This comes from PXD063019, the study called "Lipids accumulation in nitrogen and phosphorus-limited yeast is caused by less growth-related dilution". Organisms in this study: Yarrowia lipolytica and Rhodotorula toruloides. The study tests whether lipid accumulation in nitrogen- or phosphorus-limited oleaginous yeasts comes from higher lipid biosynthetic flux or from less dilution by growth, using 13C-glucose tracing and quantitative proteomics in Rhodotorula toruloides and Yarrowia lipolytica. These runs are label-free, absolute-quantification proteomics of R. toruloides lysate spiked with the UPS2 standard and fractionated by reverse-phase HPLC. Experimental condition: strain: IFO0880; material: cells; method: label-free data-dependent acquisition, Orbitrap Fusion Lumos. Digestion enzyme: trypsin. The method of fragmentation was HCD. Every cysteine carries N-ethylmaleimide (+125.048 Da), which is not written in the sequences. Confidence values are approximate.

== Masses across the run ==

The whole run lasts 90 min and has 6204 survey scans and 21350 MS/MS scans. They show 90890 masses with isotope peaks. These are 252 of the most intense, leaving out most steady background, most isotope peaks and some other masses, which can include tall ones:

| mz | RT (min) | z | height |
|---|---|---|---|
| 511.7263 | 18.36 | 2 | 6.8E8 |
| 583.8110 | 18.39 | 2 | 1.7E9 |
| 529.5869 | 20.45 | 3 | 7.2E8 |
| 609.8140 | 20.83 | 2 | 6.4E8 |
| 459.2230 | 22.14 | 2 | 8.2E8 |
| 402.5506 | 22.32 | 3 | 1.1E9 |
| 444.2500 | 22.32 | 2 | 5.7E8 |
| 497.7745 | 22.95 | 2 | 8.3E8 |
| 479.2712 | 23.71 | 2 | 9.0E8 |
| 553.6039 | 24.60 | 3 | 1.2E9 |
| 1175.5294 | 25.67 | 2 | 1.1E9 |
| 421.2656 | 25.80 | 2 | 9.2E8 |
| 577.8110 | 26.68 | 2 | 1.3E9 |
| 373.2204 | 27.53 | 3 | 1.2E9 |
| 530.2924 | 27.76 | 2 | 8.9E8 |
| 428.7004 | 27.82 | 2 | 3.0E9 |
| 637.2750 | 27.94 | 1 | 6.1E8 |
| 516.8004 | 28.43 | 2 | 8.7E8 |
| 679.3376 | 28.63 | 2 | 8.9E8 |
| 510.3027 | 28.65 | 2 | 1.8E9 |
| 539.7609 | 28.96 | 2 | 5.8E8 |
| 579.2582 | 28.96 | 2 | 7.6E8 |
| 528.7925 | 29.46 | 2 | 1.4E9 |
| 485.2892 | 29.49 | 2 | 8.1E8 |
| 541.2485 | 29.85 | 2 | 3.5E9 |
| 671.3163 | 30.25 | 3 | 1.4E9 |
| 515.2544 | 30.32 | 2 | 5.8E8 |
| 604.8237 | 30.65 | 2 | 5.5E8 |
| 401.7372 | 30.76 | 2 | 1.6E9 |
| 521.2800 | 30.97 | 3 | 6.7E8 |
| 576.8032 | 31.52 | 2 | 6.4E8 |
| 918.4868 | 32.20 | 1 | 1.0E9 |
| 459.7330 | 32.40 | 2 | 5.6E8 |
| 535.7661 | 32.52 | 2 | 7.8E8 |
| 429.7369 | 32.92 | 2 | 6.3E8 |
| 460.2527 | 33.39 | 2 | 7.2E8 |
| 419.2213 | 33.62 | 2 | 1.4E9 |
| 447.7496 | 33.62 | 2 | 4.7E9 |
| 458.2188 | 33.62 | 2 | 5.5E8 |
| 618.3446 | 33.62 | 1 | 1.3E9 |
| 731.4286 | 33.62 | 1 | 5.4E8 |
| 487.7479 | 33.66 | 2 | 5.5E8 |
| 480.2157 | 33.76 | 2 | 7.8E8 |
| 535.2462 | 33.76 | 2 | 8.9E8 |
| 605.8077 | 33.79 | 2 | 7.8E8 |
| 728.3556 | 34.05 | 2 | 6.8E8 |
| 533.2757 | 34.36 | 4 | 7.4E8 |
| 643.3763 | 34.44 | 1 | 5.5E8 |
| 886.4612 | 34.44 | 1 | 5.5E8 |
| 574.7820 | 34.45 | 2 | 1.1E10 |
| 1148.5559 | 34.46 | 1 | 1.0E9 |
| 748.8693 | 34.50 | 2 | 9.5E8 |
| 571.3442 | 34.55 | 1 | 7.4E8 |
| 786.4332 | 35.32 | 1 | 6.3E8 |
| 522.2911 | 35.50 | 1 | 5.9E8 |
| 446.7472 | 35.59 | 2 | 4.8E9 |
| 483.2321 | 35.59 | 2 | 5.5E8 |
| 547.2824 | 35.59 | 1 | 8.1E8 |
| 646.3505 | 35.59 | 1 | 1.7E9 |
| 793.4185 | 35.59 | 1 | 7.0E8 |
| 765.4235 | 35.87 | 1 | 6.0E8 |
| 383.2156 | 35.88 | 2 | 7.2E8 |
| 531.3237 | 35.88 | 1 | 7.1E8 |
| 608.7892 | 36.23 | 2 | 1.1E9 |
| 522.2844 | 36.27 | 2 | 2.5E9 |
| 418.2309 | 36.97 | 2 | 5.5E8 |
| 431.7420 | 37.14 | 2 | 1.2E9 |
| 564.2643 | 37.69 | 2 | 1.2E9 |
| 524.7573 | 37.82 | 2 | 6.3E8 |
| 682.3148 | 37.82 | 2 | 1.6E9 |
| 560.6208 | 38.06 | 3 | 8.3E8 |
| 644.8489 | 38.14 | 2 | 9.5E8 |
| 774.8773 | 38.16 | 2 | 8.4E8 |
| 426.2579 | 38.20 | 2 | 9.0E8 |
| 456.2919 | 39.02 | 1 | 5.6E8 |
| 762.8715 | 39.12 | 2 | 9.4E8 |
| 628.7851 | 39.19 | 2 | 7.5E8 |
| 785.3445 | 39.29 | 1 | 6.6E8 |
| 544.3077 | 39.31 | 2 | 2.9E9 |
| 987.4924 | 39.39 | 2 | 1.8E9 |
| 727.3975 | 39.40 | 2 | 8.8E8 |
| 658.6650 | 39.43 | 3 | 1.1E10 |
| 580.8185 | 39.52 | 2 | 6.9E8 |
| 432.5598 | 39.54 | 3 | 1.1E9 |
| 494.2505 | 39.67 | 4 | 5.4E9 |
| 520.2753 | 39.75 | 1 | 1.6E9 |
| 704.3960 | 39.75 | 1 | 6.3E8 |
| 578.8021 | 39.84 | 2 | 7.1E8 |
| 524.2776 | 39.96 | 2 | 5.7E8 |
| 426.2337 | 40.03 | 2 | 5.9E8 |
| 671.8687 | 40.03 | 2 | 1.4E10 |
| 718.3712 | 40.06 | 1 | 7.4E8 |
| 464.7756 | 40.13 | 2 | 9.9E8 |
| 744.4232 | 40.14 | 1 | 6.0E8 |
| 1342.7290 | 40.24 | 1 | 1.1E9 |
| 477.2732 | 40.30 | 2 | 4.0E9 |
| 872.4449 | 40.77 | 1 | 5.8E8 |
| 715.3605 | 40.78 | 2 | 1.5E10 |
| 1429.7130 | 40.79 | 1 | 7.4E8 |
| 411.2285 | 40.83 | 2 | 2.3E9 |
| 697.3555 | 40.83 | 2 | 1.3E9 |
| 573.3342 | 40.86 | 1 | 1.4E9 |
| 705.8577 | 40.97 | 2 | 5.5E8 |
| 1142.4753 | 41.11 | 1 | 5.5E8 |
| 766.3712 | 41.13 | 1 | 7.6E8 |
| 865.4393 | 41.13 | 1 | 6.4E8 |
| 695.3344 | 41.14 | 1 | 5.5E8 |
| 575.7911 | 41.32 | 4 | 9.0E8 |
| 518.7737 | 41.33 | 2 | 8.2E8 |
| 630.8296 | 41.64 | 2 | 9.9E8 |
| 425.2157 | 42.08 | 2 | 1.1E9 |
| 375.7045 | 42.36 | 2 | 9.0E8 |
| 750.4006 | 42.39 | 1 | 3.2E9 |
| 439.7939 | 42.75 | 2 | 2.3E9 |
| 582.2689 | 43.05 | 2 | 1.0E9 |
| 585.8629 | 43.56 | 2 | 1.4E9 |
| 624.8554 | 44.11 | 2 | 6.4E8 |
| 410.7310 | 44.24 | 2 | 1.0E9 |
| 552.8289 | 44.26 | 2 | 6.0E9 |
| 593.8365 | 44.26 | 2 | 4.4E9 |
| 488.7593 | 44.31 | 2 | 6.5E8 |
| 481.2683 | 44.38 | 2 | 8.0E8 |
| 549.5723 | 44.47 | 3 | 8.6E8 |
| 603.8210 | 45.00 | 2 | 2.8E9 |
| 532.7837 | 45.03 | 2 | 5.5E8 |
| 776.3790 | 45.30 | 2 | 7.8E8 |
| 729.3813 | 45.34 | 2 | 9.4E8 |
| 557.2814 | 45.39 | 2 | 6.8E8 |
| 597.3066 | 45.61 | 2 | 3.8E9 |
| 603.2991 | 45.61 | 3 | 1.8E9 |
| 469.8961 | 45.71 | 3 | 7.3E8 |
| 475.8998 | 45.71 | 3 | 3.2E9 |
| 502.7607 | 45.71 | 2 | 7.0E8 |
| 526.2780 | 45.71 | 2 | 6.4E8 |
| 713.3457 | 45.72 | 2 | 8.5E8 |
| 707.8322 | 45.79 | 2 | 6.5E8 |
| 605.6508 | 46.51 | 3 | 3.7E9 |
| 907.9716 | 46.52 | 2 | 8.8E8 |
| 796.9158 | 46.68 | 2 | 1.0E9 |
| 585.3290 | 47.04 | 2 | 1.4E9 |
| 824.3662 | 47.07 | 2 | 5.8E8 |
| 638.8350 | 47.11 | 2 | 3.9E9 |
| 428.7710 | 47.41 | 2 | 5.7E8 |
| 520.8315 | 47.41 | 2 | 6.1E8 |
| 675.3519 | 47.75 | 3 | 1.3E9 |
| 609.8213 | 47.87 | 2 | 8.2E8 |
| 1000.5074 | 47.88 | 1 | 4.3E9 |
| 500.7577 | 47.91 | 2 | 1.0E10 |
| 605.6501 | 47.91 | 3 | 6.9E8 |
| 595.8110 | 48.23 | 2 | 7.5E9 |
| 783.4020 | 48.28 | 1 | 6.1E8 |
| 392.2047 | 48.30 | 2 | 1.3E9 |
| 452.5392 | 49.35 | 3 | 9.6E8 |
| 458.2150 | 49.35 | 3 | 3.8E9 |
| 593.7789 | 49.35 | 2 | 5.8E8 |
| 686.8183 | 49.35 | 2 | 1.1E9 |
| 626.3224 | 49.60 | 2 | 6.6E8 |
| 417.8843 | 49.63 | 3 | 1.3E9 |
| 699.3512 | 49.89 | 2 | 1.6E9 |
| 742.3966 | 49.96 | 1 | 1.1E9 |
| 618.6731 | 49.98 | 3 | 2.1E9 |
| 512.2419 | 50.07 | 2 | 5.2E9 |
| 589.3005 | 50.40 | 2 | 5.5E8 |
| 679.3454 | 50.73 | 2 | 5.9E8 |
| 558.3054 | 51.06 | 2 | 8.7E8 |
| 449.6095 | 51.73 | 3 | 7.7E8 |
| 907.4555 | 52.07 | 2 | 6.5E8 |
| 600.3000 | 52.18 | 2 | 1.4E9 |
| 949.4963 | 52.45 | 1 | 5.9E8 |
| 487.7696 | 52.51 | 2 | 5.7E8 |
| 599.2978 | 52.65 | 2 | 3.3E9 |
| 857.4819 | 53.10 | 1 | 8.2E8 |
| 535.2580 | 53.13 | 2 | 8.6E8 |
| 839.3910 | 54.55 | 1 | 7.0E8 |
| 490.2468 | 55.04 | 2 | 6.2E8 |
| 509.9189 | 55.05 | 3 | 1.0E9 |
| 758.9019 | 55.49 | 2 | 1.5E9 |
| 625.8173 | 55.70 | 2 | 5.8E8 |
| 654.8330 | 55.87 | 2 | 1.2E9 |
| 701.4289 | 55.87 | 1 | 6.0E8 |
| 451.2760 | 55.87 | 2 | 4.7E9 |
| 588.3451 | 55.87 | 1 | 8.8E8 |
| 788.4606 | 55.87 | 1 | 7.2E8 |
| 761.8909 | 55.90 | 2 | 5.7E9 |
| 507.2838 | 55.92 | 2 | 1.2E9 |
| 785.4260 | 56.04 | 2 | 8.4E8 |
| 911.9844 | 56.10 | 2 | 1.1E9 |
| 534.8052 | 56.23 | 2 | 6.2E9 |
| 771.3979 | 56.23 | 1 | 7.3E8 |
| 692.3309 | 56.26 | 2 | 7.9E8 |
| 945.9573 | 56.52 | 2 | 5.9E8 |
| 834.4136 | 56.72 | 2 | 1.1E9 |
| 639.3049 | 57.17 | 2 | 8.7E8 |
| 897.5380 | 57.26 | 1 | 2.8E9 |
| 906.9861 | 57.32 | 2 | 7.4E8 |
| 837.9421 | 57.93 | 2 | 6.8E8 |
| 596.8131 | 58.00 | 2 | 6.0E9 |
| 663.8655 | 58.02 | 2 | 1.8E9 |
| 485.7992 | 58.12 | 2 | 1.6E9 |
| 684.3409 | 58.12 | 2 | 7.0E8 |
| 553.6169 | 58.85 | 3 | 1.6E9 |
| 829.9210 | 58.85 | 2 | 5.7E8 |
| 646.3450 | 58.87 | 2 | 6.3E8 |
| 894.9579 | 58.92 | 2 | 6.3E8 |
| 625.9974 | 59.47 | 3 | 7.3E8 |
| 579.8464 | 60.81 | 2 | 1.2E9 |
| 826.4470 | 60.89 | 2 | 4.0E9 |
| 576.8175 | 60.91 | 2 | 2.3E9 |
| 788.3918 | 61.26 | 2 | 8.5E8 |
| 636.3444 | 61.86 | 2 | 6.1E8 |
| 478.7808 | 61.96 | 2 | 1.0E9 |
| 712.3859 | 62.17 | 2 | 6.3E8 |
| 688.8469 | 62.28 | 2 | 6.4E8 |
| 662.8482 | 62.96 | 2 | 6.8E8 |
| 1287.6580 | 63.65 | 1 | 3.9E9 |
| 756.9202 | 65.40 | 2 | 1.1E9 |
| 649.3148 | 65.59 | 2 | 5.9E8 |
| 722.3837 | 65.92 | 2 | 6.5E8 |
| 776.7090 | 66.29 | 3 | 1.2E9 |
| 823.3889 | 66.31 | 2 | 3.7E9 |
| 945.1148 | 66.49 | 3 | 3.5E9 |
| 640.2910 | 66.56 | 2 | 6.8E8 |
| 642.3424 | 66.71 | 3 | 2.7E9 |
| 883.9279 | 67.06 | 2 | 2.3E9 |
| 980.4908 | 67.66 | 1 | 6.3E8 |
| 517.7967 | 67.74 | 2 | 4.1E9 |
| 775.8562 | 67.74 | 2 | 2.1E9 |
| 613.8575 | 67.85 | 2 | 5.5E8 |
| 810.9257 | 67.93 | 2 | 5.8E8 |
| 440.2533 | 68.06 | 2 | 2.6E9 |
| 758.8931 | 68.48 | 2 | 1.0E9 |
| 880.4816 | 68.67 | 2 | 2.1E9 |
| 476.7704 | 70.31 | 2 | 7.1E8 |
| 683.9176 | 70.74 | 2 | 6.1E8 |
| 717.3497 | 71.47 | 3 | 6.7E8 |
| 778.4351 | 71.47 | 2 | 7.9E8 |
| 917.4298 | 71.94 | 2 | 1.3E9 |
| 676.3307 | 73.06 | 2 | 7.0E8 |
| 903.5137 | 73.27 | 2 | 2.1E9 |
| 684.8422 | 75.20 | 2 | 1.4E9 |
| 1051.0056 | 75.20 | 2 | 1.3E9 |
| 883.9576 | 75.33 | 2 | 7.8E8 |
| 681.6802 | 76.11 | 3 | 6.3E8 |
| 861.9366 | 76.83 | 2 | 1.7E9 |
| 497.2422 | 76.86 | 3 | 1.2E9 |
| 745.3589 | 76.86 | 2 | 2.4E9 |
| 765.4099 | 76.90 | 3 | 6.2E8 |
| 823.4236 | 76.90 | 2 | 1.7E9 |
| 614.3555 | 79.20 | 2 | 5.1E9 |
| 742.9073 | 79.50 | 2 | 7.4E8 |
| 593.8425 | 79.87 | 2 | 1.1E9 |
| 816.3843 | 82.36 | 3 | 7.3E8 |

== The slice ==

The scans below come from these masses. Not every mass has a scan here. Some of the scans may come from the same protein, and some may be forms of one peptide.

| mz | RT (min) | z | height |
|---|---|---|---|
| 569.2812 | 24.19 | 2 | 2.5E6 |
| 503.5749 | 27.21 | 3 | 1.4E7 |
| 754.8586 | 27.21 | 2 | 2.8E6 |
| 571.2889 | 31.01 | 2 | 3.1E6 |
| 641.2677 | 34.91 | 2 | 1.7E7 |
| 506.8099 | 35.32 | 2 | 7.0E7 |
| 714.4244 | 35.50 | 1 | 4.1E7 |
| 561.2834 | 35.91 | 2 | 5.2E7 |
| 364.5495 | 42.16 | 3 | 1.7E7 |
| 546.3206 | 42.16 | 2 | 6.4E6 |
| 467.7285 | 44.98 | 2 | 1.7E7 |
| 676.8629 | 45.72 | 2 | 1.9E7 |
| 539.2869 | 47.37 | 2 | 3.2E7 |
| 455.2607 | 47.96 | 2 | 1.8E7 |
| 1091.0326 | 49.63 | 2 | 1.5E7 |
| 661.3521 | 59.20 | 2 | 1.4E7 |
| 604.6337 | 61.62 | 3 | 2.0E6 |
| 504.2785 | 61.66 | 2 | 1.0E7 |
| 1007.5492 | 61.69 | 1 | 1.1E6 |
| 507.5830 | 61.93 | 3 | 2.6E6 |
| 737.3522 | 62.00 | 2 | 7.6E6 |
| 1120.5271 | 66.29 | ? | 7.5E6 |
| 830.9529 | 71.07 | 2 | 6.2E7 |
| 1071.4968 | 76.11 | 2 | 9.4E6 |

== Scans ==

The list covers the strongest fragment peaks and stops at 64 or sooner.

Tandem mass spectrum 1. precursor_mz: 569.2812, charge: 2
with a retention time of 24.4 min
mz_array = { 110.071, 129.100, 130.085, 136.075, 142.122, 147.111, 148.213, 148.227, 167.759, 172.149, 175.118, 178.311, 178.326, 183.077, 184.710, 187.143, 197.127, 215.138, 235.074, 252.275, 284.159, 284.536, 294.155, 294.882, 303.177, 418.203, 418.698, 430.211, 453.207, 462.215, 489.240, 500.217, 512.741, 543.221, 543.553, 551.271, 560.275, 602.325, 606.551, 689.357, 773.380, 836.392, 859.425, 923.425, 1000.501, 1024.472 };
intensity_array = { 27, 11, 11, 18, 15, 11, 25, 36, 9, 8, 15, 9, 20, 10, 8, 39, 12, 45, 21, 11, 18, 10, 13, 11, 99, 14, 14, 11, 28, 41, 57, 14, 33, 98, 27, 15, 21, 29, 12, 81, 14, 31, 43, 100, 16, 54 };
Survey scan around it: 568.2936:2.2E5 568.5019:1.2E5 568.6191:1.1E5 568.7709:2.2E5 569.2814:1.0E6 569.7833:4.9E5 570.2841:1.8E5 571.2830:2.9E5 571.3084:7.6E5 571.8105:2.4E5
Annotated peaks:
y1+ 175.118
y2+ 303.177
y3+ 418.203
y4+ 489.240
y5+ 602.325
y6+ 689.357
y7+ 836.392
y7++ 418.698
y8+ 923.425
y8++ 462.215
y9+ 1024.472
y9++ 512.741
b2+ 215.138
y8-CH4SO+ 859.425
y8-H2O++ 453.207
b2-H2O+ 197.127
b3-H2O+ 284.159
a2+ 187.143
precursor-H2O++ 560.275
int SM[+15.9949] 235.074
Possible identities:
1. ITSM[+15.9949]SIADQR (confident, 99%)

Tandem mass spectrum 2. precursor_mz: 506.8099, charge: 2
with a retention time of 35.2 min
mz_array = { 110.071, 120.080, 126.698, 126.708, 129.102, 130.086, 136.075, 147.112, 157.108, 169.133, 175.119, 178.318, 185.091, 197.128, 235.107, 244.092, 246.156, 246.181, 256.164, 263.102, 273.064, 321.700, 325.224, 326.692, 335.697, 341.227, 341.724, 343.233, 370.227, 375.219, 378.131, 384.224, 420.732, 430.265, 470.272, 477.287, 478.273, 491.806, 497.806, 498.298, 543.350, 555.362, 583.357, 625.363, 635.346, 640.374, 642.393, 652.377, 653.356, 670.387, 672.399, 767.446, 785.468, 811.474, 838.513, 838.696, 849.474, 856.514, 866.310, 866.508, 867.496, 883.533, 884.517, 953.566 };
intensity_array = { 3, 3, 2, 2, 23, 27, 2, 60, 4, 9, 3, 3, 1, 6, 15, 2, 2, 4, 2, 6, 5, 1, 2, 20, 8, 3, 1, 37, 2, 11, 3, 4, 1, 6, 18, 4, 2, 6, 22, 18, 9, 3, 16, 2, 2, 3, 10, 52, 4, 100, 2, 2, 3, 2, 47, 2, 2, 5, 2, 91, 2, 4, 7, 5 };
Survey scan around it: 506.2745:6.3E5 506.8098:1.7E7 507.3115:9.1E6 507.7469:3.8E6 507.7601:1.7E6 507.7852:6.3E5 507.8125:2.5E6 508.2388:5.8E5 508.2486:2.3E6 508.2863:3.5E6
Annotated peaks:
y1+ 147.112
y2+ 246.181
y3+ 343.233
y4+ 430.265
y5+ 543.350
y6+ 672.399
y7+ 785.468
y8+ 856.514
b3+ 341.227
b4+ 470.272
b5+ 583.357
b6+ 670.387
b6++ 335.697
b7+ 767.446
b7++ 384.224
b8+ 866.508
y1-H2O+ 129.102
y1-NH3+ 130.086
y3-H2O+ 325.224
b6-H2O+ 652.377
b6-NH3+ 653.356
b6-H2O++ 326.692
b7-H2O++ 375.219
b8-NH3+ 849.474
a5+ 555.362
a6+ 642.393
a8+ 838.513
precursor-H2O++ 497.806
precursor-NH3++ 498.298
int PV-CO 169.133
int SP 185.091
int PV 197.128
Possible identities:
1. RALELSPVK (confident, 99%)

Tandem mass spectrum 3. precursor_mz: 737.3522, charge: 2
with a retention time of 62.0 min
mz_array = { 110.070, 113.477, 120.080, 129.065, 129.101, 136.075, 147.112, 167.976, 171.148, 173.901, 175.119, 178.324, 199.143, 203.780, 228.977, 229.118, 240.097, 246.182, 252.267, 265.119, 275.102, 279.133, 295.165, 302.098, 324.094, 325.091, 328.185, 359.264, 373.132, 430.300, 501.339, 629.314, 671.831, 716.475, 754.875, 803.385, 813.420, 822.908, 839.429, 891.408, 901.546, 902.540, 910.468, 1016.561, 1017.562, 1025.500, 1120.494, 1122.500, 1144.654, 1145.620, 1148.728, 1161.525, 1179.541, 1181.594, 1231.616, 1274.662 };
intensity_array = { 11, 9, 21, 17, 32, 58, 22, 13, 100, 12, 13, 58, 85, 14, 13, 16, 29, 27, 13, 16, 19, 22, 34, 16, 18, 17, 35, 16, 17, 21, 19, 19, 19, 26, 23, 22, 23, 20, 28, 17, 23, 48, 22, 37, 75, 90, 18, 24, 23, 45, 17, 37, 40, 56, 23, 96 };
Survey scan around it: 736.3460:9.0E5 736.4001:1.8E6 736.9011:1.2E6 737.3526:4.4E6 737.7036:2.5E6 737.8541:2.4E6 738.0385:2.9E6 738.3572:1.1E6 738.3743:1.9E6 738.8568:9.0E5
Annotated peaks:
y2+ 295.165
y7+ 839.429
y8+ 910.468
y9+ 1025.500
y11+ 1181.594
b11+ 1179.541
b2-H2O+ 275.102
b11-H2O+ 1161.525
a2+ 265.119
immonium Y 136.075
Possible identities:
1. EYGVDAGRAPYYL (fairly confident, 85%)

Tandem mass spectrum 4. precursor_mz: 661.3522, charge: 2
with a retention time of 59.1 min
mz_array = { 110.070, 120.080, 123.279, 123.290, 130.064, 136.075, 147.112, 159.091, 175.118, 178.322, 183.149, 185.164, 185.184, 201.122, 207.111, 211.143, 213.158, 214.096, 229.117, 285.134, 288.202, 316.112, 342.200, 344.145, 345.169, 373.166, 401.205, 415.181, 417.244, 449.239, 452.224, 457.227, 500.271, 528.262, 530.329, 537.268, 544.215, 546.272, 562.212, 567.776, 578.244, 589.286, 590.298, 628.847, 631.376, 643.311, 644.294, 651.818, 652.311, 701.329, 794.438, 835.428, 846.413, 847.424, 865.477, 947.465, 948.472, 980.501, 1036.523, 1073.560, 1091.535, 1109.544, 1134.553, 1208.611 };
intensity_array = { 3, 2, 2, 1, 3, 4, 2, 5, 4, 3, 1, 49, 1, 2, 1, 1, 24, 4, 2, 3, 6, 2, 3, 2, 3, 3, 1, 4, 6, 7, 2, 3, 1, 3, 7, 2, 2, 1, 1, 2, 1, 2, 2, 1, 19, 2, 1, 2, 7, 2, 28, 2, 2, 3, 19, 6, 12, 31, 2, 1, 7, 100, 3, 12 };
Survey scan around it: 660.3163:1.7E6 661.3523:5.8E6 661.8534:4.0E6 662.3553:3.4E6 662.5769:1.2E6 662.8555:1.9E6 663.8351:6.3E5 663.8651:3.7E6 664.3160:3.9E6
Annotated peaks:
y1+ 175.118
y2+ 288.202
y3+ 417.244
y4+ 530.329
y5+ 631.376
y6+ 794.438
y7+ 865.477
y8+ 980.501
y9+ 1109.544
y10+ 1208.611
b2+ 213.158
b3+ 342.200
b4+ 457.227
b5+ 528.262
y9-H2O+ 1091.535
y9-H2O++ 546.272
a2+ 185.164
a5+ 500.271
int VE-CO 201.122
int VE 229.117
int EDA 316.112
int VED 344.145
int VEDA 415.181
int AYTL 449.239
immonium Y 136.075
Possible identities:
1. IVEDAYTLELR (confident, 99%)

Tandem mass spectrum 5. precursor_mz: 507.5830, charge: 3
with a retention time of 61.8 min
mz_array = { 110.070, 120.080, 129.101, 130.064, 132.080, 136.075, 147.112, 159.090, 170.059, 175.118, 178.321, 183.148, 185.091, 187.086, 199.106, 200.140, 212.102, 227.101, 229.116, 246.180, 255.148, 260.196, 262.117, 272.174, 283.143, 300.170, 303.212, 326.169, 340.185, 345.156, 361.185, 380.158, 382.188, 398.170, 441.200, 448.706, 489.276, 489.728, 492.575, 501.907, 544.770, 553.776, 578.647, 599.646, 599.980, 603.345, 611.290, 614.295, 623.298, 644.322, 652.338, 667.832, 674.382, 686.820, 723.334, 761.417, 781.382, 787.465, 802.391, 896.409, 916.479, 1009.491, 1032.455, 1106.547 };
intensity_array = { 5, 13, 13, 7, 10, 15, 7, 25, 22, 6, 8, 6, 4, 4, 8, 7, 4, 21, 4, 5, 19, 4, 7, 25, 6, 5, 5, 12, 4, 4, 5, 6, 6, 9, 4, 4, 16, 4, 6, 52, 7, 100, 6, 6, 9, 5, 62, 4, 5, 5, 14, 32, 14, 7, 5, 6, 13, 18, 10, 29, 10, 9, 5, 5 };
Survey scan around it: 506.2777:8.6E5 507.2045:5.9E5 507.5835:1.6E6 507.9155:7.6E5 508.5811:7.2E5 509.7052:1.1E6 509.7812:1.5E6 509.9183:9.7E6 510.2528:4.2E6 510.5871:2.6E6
Annotated peaks:
y1+ 147.112
y2+ 303.212
y4+ 489.276
y5+ 652.338
y6+ 781.382
y7+ 896.409
y7++ 448.706
y8+ 1009.491
y9+ 1106.547
y9++ 553.776
y10++ 611.290
y11++ 667.832
b2+ 300.170
b8+ 1032.455
y1-H2O+ 129.101
y6-H2O++ 382.188
y9-H2O++ 544.770
a2+ 272.174
precursor-NH3+++ 501.907
int LD 229.116
int LDP 326.169
int DPLD 441.200
immonium Y 136.075
immonium W 159.090
Possible identities:
1. WLDPLDEYGERK (confident, 99%)

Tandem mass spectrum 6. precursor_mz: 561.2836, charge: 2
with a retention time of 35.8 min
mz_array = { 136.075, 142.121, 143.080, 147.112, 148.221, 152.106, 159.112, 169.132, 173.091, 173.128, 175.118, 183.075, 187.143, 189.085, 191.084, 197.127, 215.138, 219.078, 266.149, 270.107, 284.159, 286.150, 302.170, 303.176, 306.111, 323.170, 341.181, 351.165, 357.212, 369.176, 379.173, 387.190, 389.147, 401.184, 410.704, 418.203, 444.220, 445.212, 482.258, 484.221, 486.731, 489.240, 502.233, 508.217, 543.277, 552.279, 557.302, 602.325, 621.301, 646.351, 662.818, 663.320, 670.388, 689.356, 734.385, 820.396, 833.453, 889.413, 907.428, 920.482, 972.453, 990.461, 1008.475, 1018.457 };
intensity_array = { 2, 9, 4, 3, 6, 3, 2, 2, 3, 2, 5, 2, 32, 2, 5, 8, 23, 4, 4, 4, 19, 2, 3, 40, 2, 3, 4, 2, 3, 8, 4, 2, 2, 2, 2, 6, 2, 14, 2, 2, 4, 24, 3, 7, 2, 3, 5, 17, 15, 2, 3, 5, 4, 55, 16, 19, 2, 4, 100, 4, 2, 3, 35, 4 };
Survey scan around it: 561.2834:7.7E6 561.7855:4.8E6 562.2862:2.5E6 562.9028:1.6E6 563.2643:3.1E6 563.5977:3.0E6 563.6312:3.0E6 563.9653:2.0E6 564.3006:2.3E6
Relative to scan 1, this peptide measures about 16.00 Da lighter. Recurring here: scan 1's b2+, y1+, y2+, y3+, y4+, y5+ and y6+. Shifted by that mass, divided by the ion's charge: scan 1's y7+ to 820.396, y7++ to 410.704, y8+ to 907.428, y9+ to 1008.475.
Annotated peaks:
y1+ 175.118
y2+ 303.176
y3+ 418.203
y4+ 489.240
y5+ 602.325
y6+ 689.356
y7+ 820.396
y7++ 410.704
y8+ 907.428
y9+ 1008.475
b2+ 215.138
b3+ 302.170
y2-NH3+ 286.150
y8-H2O+ 889.413
y8-H2O++ 445.212
y9-H2O+ 990.461
b2-H2O+ 197.127
b3-H2O+ 284.159
b5-H2O+ 502.233
a2+ 187.143
precursor-H2O++ 552.279
int TS 189.085
int SM-CO 191.084
int SM 219.078
int SMS 306.111
Possible identities:
1. ITSMSIADQR (confident, 99%)

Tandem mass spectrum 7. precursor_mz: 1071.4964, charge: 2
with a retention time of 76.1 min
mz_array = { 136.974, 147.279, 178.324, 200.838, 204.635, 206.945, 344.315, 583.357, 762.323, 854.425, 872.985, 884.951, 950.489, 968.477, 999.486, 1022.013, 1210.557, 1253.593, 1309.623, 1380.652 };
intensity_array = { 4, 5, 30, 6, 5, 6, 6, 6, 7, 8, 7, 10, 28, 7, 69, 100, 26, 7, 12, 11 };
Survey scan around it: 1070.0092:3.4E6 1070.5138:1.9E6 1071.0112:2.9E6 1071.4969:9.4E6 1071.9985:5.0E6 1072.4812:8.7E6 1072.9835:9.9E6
Annotated peaks:
y7+ 854.425
y8+ 968.477
y10+ 1210.557
y11+ 1309.623
y12+ 1380.652
b7+ 762.323
Possible identities:
1. PDFSSLDAVNQNFGSTWTR (fairly confident, 90%)

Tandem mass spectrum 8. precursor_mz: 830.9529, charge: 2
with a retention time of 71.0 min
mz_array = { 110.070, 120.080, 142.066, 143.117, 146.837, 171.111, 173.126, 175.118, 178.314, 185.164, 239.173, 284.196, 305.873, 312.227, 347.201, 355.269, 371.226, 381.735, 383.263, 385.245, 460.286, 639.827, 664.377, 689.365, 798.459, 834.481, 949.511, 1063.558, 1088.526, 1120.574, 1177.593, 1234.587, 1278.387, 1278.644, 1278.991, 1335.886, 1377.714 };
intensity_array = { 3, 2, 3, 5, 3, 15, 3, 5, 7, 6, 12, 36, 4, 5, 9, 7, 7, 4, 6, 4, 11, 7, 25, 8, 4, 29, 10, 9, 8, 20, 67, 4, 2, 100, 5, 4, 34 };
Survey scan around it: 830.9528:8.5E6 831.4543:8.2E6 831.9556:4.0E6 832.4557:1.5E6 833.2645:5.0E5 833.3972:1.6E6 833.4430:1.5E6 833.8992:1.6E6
Annotated peaks:
y1+ 175.118
y3+ 347.201
y4+ 460.286
y6+ 664.377
y8+ 834.481
y9+ 949.511
y10+ 1063.558
y11+ 1120.574
y12+ 1177.593
y13+ 1278.644
y13++ 639.827
y14+ 1377.714
y14++ 689.365
b2+ 171.111
b3+ 284.196
b4+ 383.263
a2+ 143.117
a4+ 355.269
int IVTG 371.226
int AIVT 385.245
immonium F 120.080
Possible identities:
1. VAIVTGGNDGIGFITAR (confident, 99%)

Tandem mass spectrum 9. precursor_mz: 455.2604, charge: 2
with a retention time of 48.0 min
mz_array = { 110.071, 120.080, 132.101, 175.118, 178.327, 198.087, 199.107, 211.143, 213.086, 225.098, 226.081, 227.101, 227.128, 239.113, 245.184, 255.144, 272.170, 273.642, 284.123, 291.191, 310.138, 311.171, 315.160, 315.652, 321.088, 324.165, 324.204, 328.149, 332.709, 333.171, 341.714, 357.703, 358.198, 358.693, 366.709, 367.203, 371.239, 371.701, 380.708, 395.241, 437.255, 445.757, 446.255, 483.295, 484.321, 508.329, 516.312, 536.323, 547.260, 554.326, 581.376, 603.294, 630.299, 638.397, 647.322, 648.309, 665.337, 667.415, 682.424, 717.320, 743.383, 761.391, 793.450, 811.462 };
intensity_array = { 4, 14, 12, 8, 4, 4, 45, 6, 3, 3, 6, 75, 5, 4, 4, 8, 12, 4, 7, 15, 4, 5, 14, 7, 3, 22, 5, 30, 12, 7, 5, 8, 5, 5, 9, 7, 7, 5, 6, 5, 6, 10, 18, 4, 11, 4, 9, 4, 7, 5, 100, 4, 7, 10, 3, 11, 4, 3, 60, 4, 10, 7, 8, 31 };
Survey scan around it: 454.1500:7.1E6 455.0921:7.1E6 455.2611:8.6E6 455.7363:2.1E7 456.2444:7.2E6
Annotated peaks:
y1+ 132.101
y2+ 245.184
y4+ 483.295
y5+ 554.326
y6+ 667.415
b6+ 665.337
b6++ 333.171
y5-H2O+ 536.323
b2-H2O+ 225.098
b2-NH3+ 226.081
b5-NH3+ 547.260
b5-H2O++ 273.642
b6-H2O+ 647.322
b6-NH3+ 648.309
b6-H2O++ 324.165
b7-NH3+ 761.391
b7-H2O++ 380.708
precursor-H2O++ 446.255
immonium H 110.071
Possible identities:
1. QNLAHTIL (confident, 98%)

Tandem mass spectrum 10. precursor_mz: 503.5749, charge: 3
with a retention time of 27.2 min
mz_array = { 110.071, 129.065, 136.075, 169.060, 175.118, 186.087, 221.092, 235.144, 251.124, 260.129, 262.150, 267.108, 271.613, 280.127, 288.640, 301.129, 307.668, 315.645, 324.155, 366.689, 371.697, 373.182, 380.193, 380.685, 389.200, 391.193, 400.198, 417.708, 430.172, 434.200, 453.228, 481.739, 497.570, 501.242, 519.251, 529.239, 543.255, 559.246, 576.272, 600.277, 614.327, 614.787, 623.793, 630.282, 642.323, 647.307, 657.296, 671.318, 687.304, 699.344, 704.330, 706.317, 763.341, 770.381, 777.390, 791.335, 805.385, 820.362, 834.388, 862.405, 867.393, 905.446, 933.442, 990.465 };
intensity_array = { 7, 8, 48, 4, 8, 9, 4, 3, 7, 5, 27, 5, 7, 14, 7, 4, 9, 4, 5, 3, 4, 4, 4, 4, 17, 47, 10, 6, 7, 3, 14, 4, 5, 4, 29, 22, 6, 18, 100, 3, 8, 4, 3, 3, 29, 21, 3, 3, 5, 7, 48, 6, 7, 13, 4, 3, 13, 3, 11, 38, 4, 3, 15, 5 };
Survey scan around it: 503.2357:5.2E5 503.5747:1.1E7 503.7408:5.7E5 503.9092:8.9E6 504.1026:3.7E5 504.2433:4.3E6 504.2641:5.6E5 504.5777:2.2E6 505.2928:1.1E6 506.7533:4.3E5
Annotated peaks:
y1+ 175.118
y2+ 262.150
y3+ 391.193
y4+ 519.251
y4++ 260.129
y5+ 576.272
y5++ 288.640
y6+ 647.307
y6++ 324.155
y7+ 704.330
y8+ 867.393
y8++ 434.200
y11++ 623.793
b3+ 400.198
b4+ 529.239
b5+ 642.323
b6+ 805.385
b7+ 862.405
b8+ 933.442
b9+ 990.465
y3-H2O+ 373.182
y4-H2O+ 501.242
y4-H2O++ 251.124
y5-NH3+ 559.246
y5-NH3++ 280.127
y6-NH3+ 630.282
y6-NH3++ 315.645
y7-NH3+ 687.304
y9-H2O++ 481.739
y11-H2O++ 614.787
a2+ 235.144
a5+ 614.327
a6+ 777.390
a8+ 905.446
precursor-H2O+++ 497.570
int GA 129.065
int GQ 186.087
int YG 221.092
int HE 267.108
int YH 301.129
int HEL 380.193
int YHE 430.172
int YHEL 543.255
immonium H 110.071
immonium Y 136.075
Possible identities:
1. VYHELYGAGQESR (confident, 99%)

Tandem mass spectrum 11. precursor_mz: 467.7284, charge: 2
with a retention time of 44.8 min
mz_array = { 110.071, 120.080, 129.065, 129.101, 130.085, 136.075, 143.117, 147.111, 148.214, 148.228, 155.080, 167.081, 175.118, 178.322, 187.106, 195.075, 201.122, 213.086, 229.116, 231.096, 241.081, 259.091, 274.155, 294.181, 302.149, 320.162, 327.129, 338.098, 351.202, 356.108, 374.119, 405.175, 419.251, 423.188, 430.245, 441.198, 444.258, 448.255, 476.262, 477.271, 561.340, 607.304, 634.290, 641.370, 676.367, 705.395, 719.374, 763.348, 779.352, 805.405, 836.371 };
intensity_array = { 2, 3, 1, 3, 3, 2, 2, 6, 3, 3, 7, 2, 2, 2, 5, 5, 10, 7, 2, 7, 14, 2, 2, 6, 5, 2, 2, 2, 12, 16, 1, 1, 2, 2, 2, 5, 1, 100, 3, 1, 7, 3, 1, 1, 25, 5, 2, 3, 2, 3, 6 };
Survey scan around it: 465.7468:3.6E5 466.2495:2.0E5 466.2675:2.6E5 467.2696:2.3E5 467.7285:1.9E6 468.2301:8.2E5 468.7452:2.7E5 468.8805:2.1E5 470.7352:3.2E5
Annotated peaks:
y1+ 147.111
y2+ 294.181
y3+ 351.202
y4+ 448.255
y5+ 561.340
y6+ 676.367
y7+ 805.405
b2+ 259.091
b3+ 374.119
y1-H2O+ 129.101
y1-NH3+ 130.085
y4-H2O+ 430.245
b2-H2O+ 241.081
b3-H2O+ 356.108
a2+ 231.096
int PG 155.080
int DL-CO 201.122
int DL 229.116
int PGF 302.149
immonium F 120.080
Possible identities:
1. EEDLPGFK (confident, 99%)

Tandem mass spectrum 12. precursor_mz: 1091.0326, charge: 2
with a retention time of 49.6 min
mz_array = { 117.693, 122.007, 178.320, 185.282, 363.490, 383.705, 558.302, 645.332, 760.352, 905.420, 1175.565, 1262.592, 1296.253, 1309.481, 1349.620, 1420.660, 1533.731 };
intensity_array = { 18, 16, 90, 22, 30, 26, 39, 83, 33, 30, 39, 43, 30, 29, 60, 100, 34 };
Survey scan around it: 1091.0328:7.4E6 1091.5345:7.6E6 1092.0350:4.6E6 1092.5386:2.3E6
Annotated peaks:
y5+ 558.302
y6+ 645.332
y7+ 760.352
y11+ 1175.565
y12+ 1262.592
y13+ 1349.620
y14+ 1420.660
y15+ 1533.731
Possible identities:
1. SSSTALTLASSSQSIDSPQASR (fairly confident, 90%)

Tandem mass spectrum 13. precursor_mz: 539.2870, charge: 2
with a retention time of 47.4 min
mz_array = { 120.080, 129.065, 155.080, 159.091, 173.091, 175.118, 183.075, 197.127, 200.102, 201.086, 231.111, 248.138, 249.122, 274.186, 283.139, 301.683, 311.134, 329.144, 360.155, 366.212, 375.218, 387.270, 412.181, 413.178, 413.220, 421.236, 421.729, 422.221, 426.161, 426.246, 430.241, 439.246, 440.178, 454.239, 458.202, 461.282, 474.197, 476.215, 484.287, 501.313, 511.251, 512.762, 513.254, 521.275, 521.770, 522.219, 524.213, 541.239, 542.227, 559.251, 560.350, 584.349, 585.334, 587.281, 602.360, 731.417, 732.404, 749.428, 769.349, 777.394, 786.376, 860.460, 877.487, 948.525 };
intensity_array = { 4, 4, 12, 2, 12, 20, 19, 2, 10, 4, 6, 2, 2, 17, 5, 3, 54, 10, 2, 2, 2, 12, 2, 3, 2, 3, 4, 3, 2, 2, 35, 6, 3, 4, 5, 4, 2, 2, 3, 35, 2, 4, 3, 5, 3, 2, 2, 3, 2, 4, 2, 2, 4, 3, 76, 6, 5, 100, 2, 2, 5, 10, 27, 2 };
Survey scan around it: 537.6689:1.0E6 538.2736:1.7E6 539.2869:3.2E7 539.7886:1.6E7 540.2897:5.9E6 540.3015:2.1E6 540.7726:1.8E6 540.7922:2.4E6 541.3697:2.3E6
Annotated peaks:
y1+ 175.118
y2+ 274.186
y3+ 387.270
y4+ 501.313
y5+ 602.360
y5++ 301.683
y6+ 749.428
y6++ 375.218
y7+ 877.487
y7++ 439.246
y8+ 948.525
b2+ 201.086
b3+ 329.144
b4+ 476.215
y4-NH3+ 484.287
y5-H2O+ 584.349
y5-NH3+ 585.334
y6-H2O+ 731.417
y6-NH3+ 732.404
y6-H2O++ 366.212
y7-NH3+ 860.460
y7-H2O++ 430.241
b2-H2O+ 183.075
b3-H2O+ 311.134
b4-H2O+ 458.202
b5-H2O+ 559.251
b7-H2O+ 786.376
a2+ 173.091
int AQ 200.102
int FT-H2O 231.111
int FT 249.122
immonium F 120.080
Possible identities:
1. EAQFTNLVR (confident, 99%)

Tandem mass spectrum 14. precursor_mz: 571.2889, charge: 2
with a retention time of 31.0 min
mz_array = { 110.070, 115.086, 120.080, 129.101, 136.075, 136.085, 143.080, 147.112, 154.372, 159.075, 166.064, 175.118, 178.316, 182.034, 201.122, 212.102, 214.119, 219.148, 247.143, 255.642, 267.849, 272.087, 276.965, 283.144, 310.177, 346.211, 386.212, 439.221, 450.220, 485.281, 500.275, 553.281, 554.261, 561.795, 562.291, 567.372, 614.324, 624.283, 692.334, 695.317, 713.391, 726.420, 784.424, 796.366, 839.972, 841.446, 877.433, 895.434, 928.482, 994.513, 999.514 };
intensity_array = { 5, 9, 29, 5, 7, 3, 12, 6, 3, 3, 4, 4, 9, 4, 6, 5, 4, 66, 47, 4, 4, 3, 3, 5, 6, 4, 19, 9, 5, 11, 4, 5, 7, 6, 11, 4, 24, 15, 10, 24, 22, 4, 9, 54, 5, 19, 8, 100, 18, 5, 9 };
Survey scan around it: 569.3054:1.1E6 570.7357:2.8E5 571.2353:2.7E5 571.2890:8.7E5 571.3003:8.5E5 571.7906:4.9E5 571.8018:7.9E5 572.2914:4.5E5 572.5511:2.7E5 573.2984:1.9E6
Annotated peaks:
y1+ 147.112
y4+ 450.220
y6+ 624.283
y7+ 695.317
y8+ 796.366
y9+ 895.434
y10+ 994.513
b2+ 247.143
b3+ 346.211
y1-H2O+ 129.101
y9-H2O+ 877.433
y9-H2O++ 439.221
a2+ 219.148
precursor-H2O++ 562.291
int AS 159.075
int VT 201.122
immonium F 120.080
Possible identities:
1. FVVTASSSTDK (confident, 99%)

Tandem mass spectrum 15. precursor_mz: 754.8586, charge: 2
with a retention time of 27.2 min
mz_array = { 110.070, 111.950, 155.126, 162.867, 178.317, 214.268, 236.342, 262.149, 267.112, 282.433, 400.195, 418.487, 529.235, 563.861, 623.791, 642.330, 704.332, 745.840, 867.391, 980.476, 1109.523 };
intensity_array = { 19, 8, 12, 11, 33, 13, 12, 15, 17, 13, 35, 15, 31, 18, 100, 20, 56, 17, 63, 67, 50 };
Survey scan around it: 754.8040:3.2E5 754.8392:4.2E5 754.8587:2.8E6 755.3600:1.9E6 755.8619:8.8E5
Same neutral mass as scan 10, at another charge and at about the same time. Recurring here: scan 10's b3+, b4+, b5+, y2+, y7+, y8+ and y11++.
Annotated peaks:
y2+ 262.149
y7+ 704.332
y8+ 867.391
y9+ 980.476
y10+ 1109.523
y11++ 623.791
b3+ 400.195
b4+ 529.235
b5+ 642.330
precursor-H2O++ 745.840
immonium H 110.070
Possible identities:
1. VYHELYGAGQESR (confident, 99%)

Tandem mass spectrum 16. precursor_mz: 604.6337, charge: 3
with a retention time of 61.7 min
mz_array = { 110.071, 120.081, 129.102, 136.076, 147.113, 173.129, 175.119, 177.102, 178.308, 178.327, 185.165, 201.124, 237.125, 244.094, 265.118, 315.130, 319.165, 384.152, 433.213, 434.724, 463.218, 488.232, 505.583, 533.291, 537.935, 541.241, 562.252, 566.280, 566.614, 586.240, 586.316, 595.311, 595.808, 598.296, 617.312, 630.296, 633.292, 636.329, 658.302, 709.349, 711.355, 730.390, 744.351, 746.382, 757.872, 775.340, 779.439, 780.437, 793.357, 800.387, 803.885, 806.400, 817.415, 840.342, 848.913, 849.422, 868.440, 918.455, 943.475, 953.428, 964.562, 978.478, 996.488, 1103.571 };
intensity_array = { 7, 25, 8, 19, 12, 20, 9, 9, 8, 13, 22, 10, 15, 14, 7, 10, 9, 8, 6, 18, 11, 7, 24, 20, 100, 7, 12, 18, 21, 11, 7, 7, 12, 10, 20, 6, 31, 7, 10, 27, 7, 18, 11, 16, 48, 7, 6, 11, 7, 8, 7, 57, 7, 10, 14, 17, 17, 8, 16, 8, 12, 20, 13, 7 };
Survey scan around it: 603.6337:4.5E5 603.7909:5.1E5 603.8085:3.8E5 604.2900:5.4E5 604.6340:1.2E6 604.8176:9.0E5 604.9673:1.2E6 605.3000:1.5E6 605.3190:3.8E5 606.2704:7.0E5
Annotated peaks:
y1+ 175.119
y5+ 658.302
y7+ 868.440
y7++ 434.724
y11++ 709.349
y12++ 757.872
y12+++ 505.583
y13++ 806.400
y13+++ 537.935
b2+ 201.124
a2+ 173.129
int PPPEWH 744.351
immonium H 110.071
Possible identities:
1. SLPPPEWHPISPACR (fairly confident, 90%)

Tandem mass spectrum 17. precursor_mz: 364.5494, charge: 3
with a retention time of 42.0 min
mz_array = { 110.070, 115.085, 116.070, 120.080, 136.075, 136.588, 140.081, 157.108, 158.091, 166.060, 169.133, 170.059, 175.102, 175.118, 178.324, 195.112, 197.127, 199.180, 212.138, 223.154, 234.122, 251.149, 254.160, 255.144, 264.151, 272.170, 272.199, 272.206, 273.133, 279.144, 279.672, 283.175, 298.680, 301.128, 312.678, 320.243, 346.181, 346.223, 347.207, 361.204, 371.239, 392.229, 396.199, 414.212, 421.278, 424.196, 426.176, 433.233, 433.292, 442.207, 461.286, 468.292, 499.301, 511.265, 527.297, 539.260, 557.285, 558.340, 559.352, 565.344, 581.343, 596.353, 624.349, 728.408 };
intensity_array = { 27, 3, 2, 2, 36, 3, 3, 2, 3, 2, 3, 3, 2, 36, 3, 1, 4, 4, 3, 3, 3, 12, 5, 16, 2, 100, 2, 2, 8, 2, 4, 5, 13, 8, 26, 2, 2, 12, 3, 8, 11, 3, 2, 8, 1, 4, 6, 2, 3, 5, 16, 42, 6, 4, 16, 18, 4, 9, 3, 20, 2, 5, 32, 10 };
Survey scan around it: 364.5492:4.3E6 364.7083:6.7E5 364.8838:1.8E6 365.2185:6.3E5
Annotated peaks:
y1+ 175.118
y2+ 272.170
y2++ 136.588
y3+ 371.239
y4+ 468.292
y5+ 565.344
y5++ 283.175
y6+ 728.408
y7++ 433.233
b4+ 527.297
b4++ 264.151
b5+ 624.349
b5++ 312.678
b6++ 361.204
y1-H2O+ 157.108
y1-NH3+ 158.091
y2-H2O+ 254.160
y2-NH3+ 255.144
b3-H2O+ 346.223
a2+ 199.180
a4+ 499.301
a5+ 596.353
int PV-CO 169.133
int PP 195.112
int PV 197.127
int LH-CO 223.154
int LH 251.149
int HY-CO 273.133
int HY 301.128
int LHY 414.212
int LHYP 511.265
immonium H 110.070
immonium Y 136.075
Possible identities:
1. LLHYPPVPR (confident, 99%)

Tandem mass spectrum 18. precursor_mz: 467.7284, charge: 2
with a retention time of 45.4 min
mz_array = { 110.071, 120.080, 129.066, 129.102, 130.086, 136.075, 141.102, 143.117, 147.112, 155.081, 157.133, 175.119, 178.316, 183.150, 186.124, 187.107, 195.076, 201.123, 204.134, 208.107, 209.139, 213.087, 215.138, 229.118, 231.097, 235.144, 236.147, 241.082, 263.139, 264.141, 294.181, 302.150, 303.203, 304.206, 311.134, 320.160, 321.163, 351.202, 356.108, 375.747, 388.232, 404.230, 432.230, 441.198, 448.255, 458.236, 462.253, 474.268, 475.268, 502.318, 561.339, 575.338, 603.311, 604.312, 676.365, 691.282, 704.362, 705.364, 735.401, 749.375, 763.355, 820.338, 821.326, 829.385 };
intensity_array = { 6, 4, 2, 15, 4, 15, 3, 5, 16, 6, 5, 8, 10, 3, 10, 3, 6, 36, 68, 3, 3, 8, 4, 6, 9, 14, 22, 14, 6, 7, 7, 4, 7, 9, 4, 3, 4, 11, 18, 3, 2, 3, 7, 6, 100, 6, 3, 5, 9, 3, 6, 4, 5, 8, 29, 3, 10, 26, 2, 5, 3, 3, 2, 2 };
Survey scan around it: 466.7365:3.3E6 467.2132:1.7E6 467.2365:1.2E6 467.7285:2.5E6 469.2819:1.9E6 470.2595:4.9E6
Same precursor as scan 11. The peaks in common include scan 11's y1+, y2+, y3+, y4+, y5+ and y6+.
Annotated peaks:
y1+ 147.112
y2+ 294.181
y3+ 351.202
y4+ 448.255
y5+ 561.339
y6+ 676.365
y1-H2O+ 129.102
y1-NH3+ 130.086
b2-H2O+ 241.082
b3-H2O+ 356.108
a2+ 231.097
int PGF 302.150
immonium F 120.080
Possible identities:
1. EEDLPGFK (confident, 99%)

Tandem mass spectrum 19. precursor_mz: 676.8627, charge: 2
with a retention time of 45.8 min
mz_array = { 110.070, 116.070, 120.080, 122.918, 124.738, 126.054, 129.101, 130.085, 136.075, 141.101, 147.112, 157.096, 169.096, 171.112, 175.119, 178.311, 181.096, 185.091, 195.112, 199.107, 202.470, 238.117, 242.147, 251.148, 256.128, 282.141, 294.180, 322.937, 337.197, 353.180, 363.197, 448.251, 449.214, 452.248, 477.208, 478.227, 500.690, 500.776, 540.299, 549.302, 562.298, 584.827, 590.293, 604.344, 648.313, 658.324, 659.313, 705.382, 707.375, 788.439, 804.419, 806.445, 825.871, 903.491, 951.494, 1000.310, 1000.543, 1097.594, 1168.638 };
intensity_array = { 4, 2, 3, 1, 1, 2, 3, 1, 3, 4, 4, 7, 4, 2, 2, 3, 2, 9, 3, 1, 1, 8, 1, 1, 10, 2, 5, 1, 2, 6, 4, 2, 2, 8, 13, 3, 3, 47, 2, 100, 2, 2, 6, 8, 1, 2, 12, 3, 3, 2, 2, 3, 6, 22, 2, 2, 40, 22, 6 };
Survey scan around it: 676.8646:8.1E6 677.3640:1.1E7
Annotated peaks:
y1+ 147.112
y2+ 294.180
y6+ 604.344
y7+ 705.382
y8+ 806.445
y9+ 903.491
y9++ 452.248
y10+ 1000.543
y10++ 500.776
y11+ 1097.594
y11++ 549.302
y12+ 1168.638
y12++ 584.827
b2+ 185.091
b3+ 256.128
b4+ 353.180
y1-H2O+ 129.101
y1-NH3+ 130.085
y11-H2O++ 540.299
b3-H2O+ 238.117
a2+ 157.096
int PA-CO 141.101
int PA 169.096
int PT-CO 171.112
int PT-H2O 181.096
int PP 195.112
int PT 199.107
immonium F 120.080
Possible identities:
1. SPAPPPTTPGGVFK (confident, 99%)

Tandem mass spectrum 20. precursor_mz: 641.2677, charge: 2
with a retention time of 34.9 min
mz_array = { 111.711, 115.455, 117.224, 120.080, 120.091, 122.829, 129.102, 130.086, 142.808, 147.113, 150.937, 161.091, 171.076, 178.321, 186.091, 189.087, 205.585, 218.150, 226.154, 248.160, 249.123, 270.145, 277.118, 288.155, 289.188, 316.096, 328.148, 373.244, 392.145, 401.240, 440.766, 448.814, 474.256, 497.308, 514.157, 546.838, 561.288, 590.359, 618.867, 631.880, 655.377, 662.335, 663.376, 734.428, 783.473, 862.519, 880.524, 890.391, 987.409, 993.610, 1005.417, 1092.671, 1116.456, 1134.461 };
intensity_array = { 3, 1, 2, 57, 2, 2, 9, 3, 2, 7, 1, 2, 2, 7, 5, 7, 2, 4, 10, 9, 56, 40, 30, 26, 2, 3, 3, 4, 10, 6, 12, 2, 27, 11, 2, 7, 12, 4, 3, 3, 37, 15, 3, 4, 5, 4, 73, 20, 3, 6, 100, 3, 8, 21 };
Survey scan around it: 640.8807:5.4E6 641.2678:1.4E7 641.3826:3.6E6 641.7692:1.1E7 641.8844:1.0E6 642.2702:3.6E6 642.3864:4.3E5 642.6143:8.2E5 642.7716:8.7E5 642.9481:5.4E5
Annotated peaks:
y1+ 147.113
y2+ 248.160
y4+ 474.256
y5+ 561.288
y6+ 662.335
y7+ 890.391
y8+ 1005.417
y9+ 1134.461
b2+ 277.118
b3+ 392.145
y1-H2O+ 129.102
y1-NH3+ 130.086
y8-H2O+ 987.409
y9-H2O+ 1116.456
a2+ 249.123
int TS-CO 161.091
int TS-H2O 171.076
int TS 189.087
int PET 328.148
immonium F 120.080
Possible identities:
1. FEDCTSPETK (confident, 99%)

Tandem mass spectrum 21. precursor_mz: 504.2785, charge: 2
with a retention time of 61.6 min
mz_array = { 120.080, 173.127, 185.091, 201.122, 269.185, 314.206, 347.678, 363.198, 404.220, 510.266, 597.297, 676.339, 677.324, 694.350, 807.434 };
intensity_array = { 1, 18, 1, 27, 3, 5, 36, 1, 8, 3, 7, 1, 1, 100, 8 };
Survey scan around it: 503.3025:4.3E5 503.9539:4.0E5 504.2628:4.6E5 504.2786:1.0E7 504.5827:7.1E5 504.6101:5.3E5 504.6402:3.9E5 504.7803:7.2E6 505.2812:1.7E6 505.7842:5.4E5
Annotated peaks:
y3+ 363.198
y4+ 510.266
y5+ 597.297
y6+ 694.350
y6++ 347.678
y7+ 807.434
y7++ 404.220
b2+ 201.122
b3+ 314.206
y6-H2O+ 676.339
y6-NH3+ 677.324
a2+ 173.127
int PS 185.091
immonium F 120.080
Possible identities:
1. SLIPSFSTR (confident, 99%)

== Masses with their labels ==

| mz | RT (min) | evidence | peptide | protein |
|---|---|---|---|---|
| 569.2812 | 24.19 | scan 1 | ITSM[+15.9949]SIADQR | RNA helicase (A0A0K3CM74) |
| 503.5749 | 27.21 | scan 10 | VYHELYGAGQESR | Aldo/keto reductase family-domain containing protein (A0A0K3CJT2) |
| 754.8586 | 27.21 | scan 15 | VYHELYGAGQESR | Aldo/keto reductase family-domain containing protein (A0A0K3CJT2) |
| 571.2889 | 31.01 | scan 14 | FVVTASSSTDK | Nucleoporin Nup120/160-domain containing protein (A0A0K3CJT4) |
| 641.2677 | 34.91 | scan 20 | FEDCTSPETK | RNA helicase (A0A0K3CM74) |
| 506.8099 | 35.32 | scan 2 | RALELSPVK | RNA helicase (A0A0K3CM74) |
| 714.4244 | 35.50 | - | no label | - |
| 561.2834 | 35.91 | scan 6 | ITSMSIADQR | RNA helicase (A0A0K3CM74) |
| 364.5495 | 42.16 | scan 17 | LLHYPPVPR | RHTO0S06e04412g1_1 (A0A061AVN5) |
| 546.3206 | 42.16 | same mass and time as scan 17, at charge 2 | LLHYPPVPR | RHTO0S06e04412g1_1 (A0A061AVN5) |
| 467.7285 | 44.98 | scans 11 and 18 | EEDLPGFK | RHTO0S06e04412g1_1 (A0A061AVN5) |
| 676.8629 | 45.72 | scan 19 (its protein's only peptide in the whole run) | SPAPPPTTPGGVFK | BY PROTMAP: gi|472582361|gb|EMS20053.1| CCCH zinc finger DNA binding protein [Rhodosporidium toruloides NP11] gi|647400265|emb|CDR45576.1| RHTO0S11e02146g1_1 [Rhodosporidium toruloides] (A0A0K3CB51) (rests on one peptide) |
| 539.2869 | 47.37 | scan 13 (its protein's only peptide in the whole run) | EAQFTNLVR | Endoribonuclease YSH1 (A0A0K3CD56) (rests on one peptide) |
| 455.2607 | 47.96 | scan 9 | QNLAHTIL | RNA helicase (A0A0K3CM74) |
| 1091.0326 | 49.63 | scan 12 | SSSTALTLASSSQSIDSPQASR | Nucleoporin Nup120/160-domain containing protein (A0A0K3CJT4) |
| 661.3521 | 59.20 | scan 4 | IVEDAYTLELR | Nucleoporin Nup120/160-domain containing protein (A0A0K3CJT4) |
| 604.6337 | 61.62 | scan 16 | SLPPPEWHPISPACR | Aldo/keto reductase family-domain containing protein (A0A0K3CJT2) |
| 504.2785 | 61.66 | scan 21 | SLIPSFSTR | Nucleoporin Nup120/160-domain containing protein (A0A0K3CJT4) |
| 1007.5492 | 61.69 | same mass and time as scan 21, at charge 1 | SLIPSFSTR | Nucleoporin Nup120/160-domain containing protein (A0A0K3CJT4) |
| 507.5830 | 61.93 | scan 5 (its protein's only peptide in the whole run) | WLDPLDEYGERK | Signal peptidase complex subunit 1 (A0A0K3CK42) (rests on one peptide) |
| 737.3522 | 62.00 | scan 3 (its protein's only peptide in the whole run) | EYGVDAGRAPYYL | Transcription initiation factor TFIID subunit 10 (A0A061AVZ1) (rests on one peptide) |
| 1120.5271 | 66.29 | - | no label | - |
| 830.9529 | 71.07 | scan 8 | VAIVTGGNDGIGFITAR | Short-chain dehydrogenase/reductase SDR family protein (A0A0K3CFI6) |
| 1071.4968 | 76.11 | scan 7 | PDFSSLDAVNQNFGSTWTR | Short-chain dehydrogenase/reductase SDR family protein (A0A0K3CFI6) |

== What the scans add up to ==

- Scans 1, 2, 6, 9 and 20: 4 peptides of RNA helicase (FGENESH: predicted gene_10.263, A0A0K3CM74). These scans cover residues 458-466, 557-566, 652-661 and 927-934 of its 1272 residues.
- Scans 4, 12, 14 and 21: 4 peptides of Nucleoporin Nup120/160-domain containing protein (FGENESH: predicted gene_9.395, A0A0K3CJT4). These scans cover residues 138-148, 199-209, 304-312 and 384-405 of its 1580 residues.
- Scans 7 and 8: 2 peptides of Short-chain dehydrogenase/reductase SDR family protein (FGENESH: predicted gene_8.195, A0A0K3CFI6). These scans cover residues 32-48 and 180-198 of its 327 residues.
- Scans 10, 15 and 16: 2 peptides of Aldo/keto reductase family-domain containing protein (FGENESH: predicted gene_9.390, A0A0K3CJT2). These scans cover residues 282-296 and 354-366 of its 411 residues.
- Scans 11, 17 and 18: 2 peptides of RHTO0S06e04412g1_1 (RHTO0S_06e04412g, A0A061AVN5). These scans cover residues 131-138 and 183-191 of its 327 residues.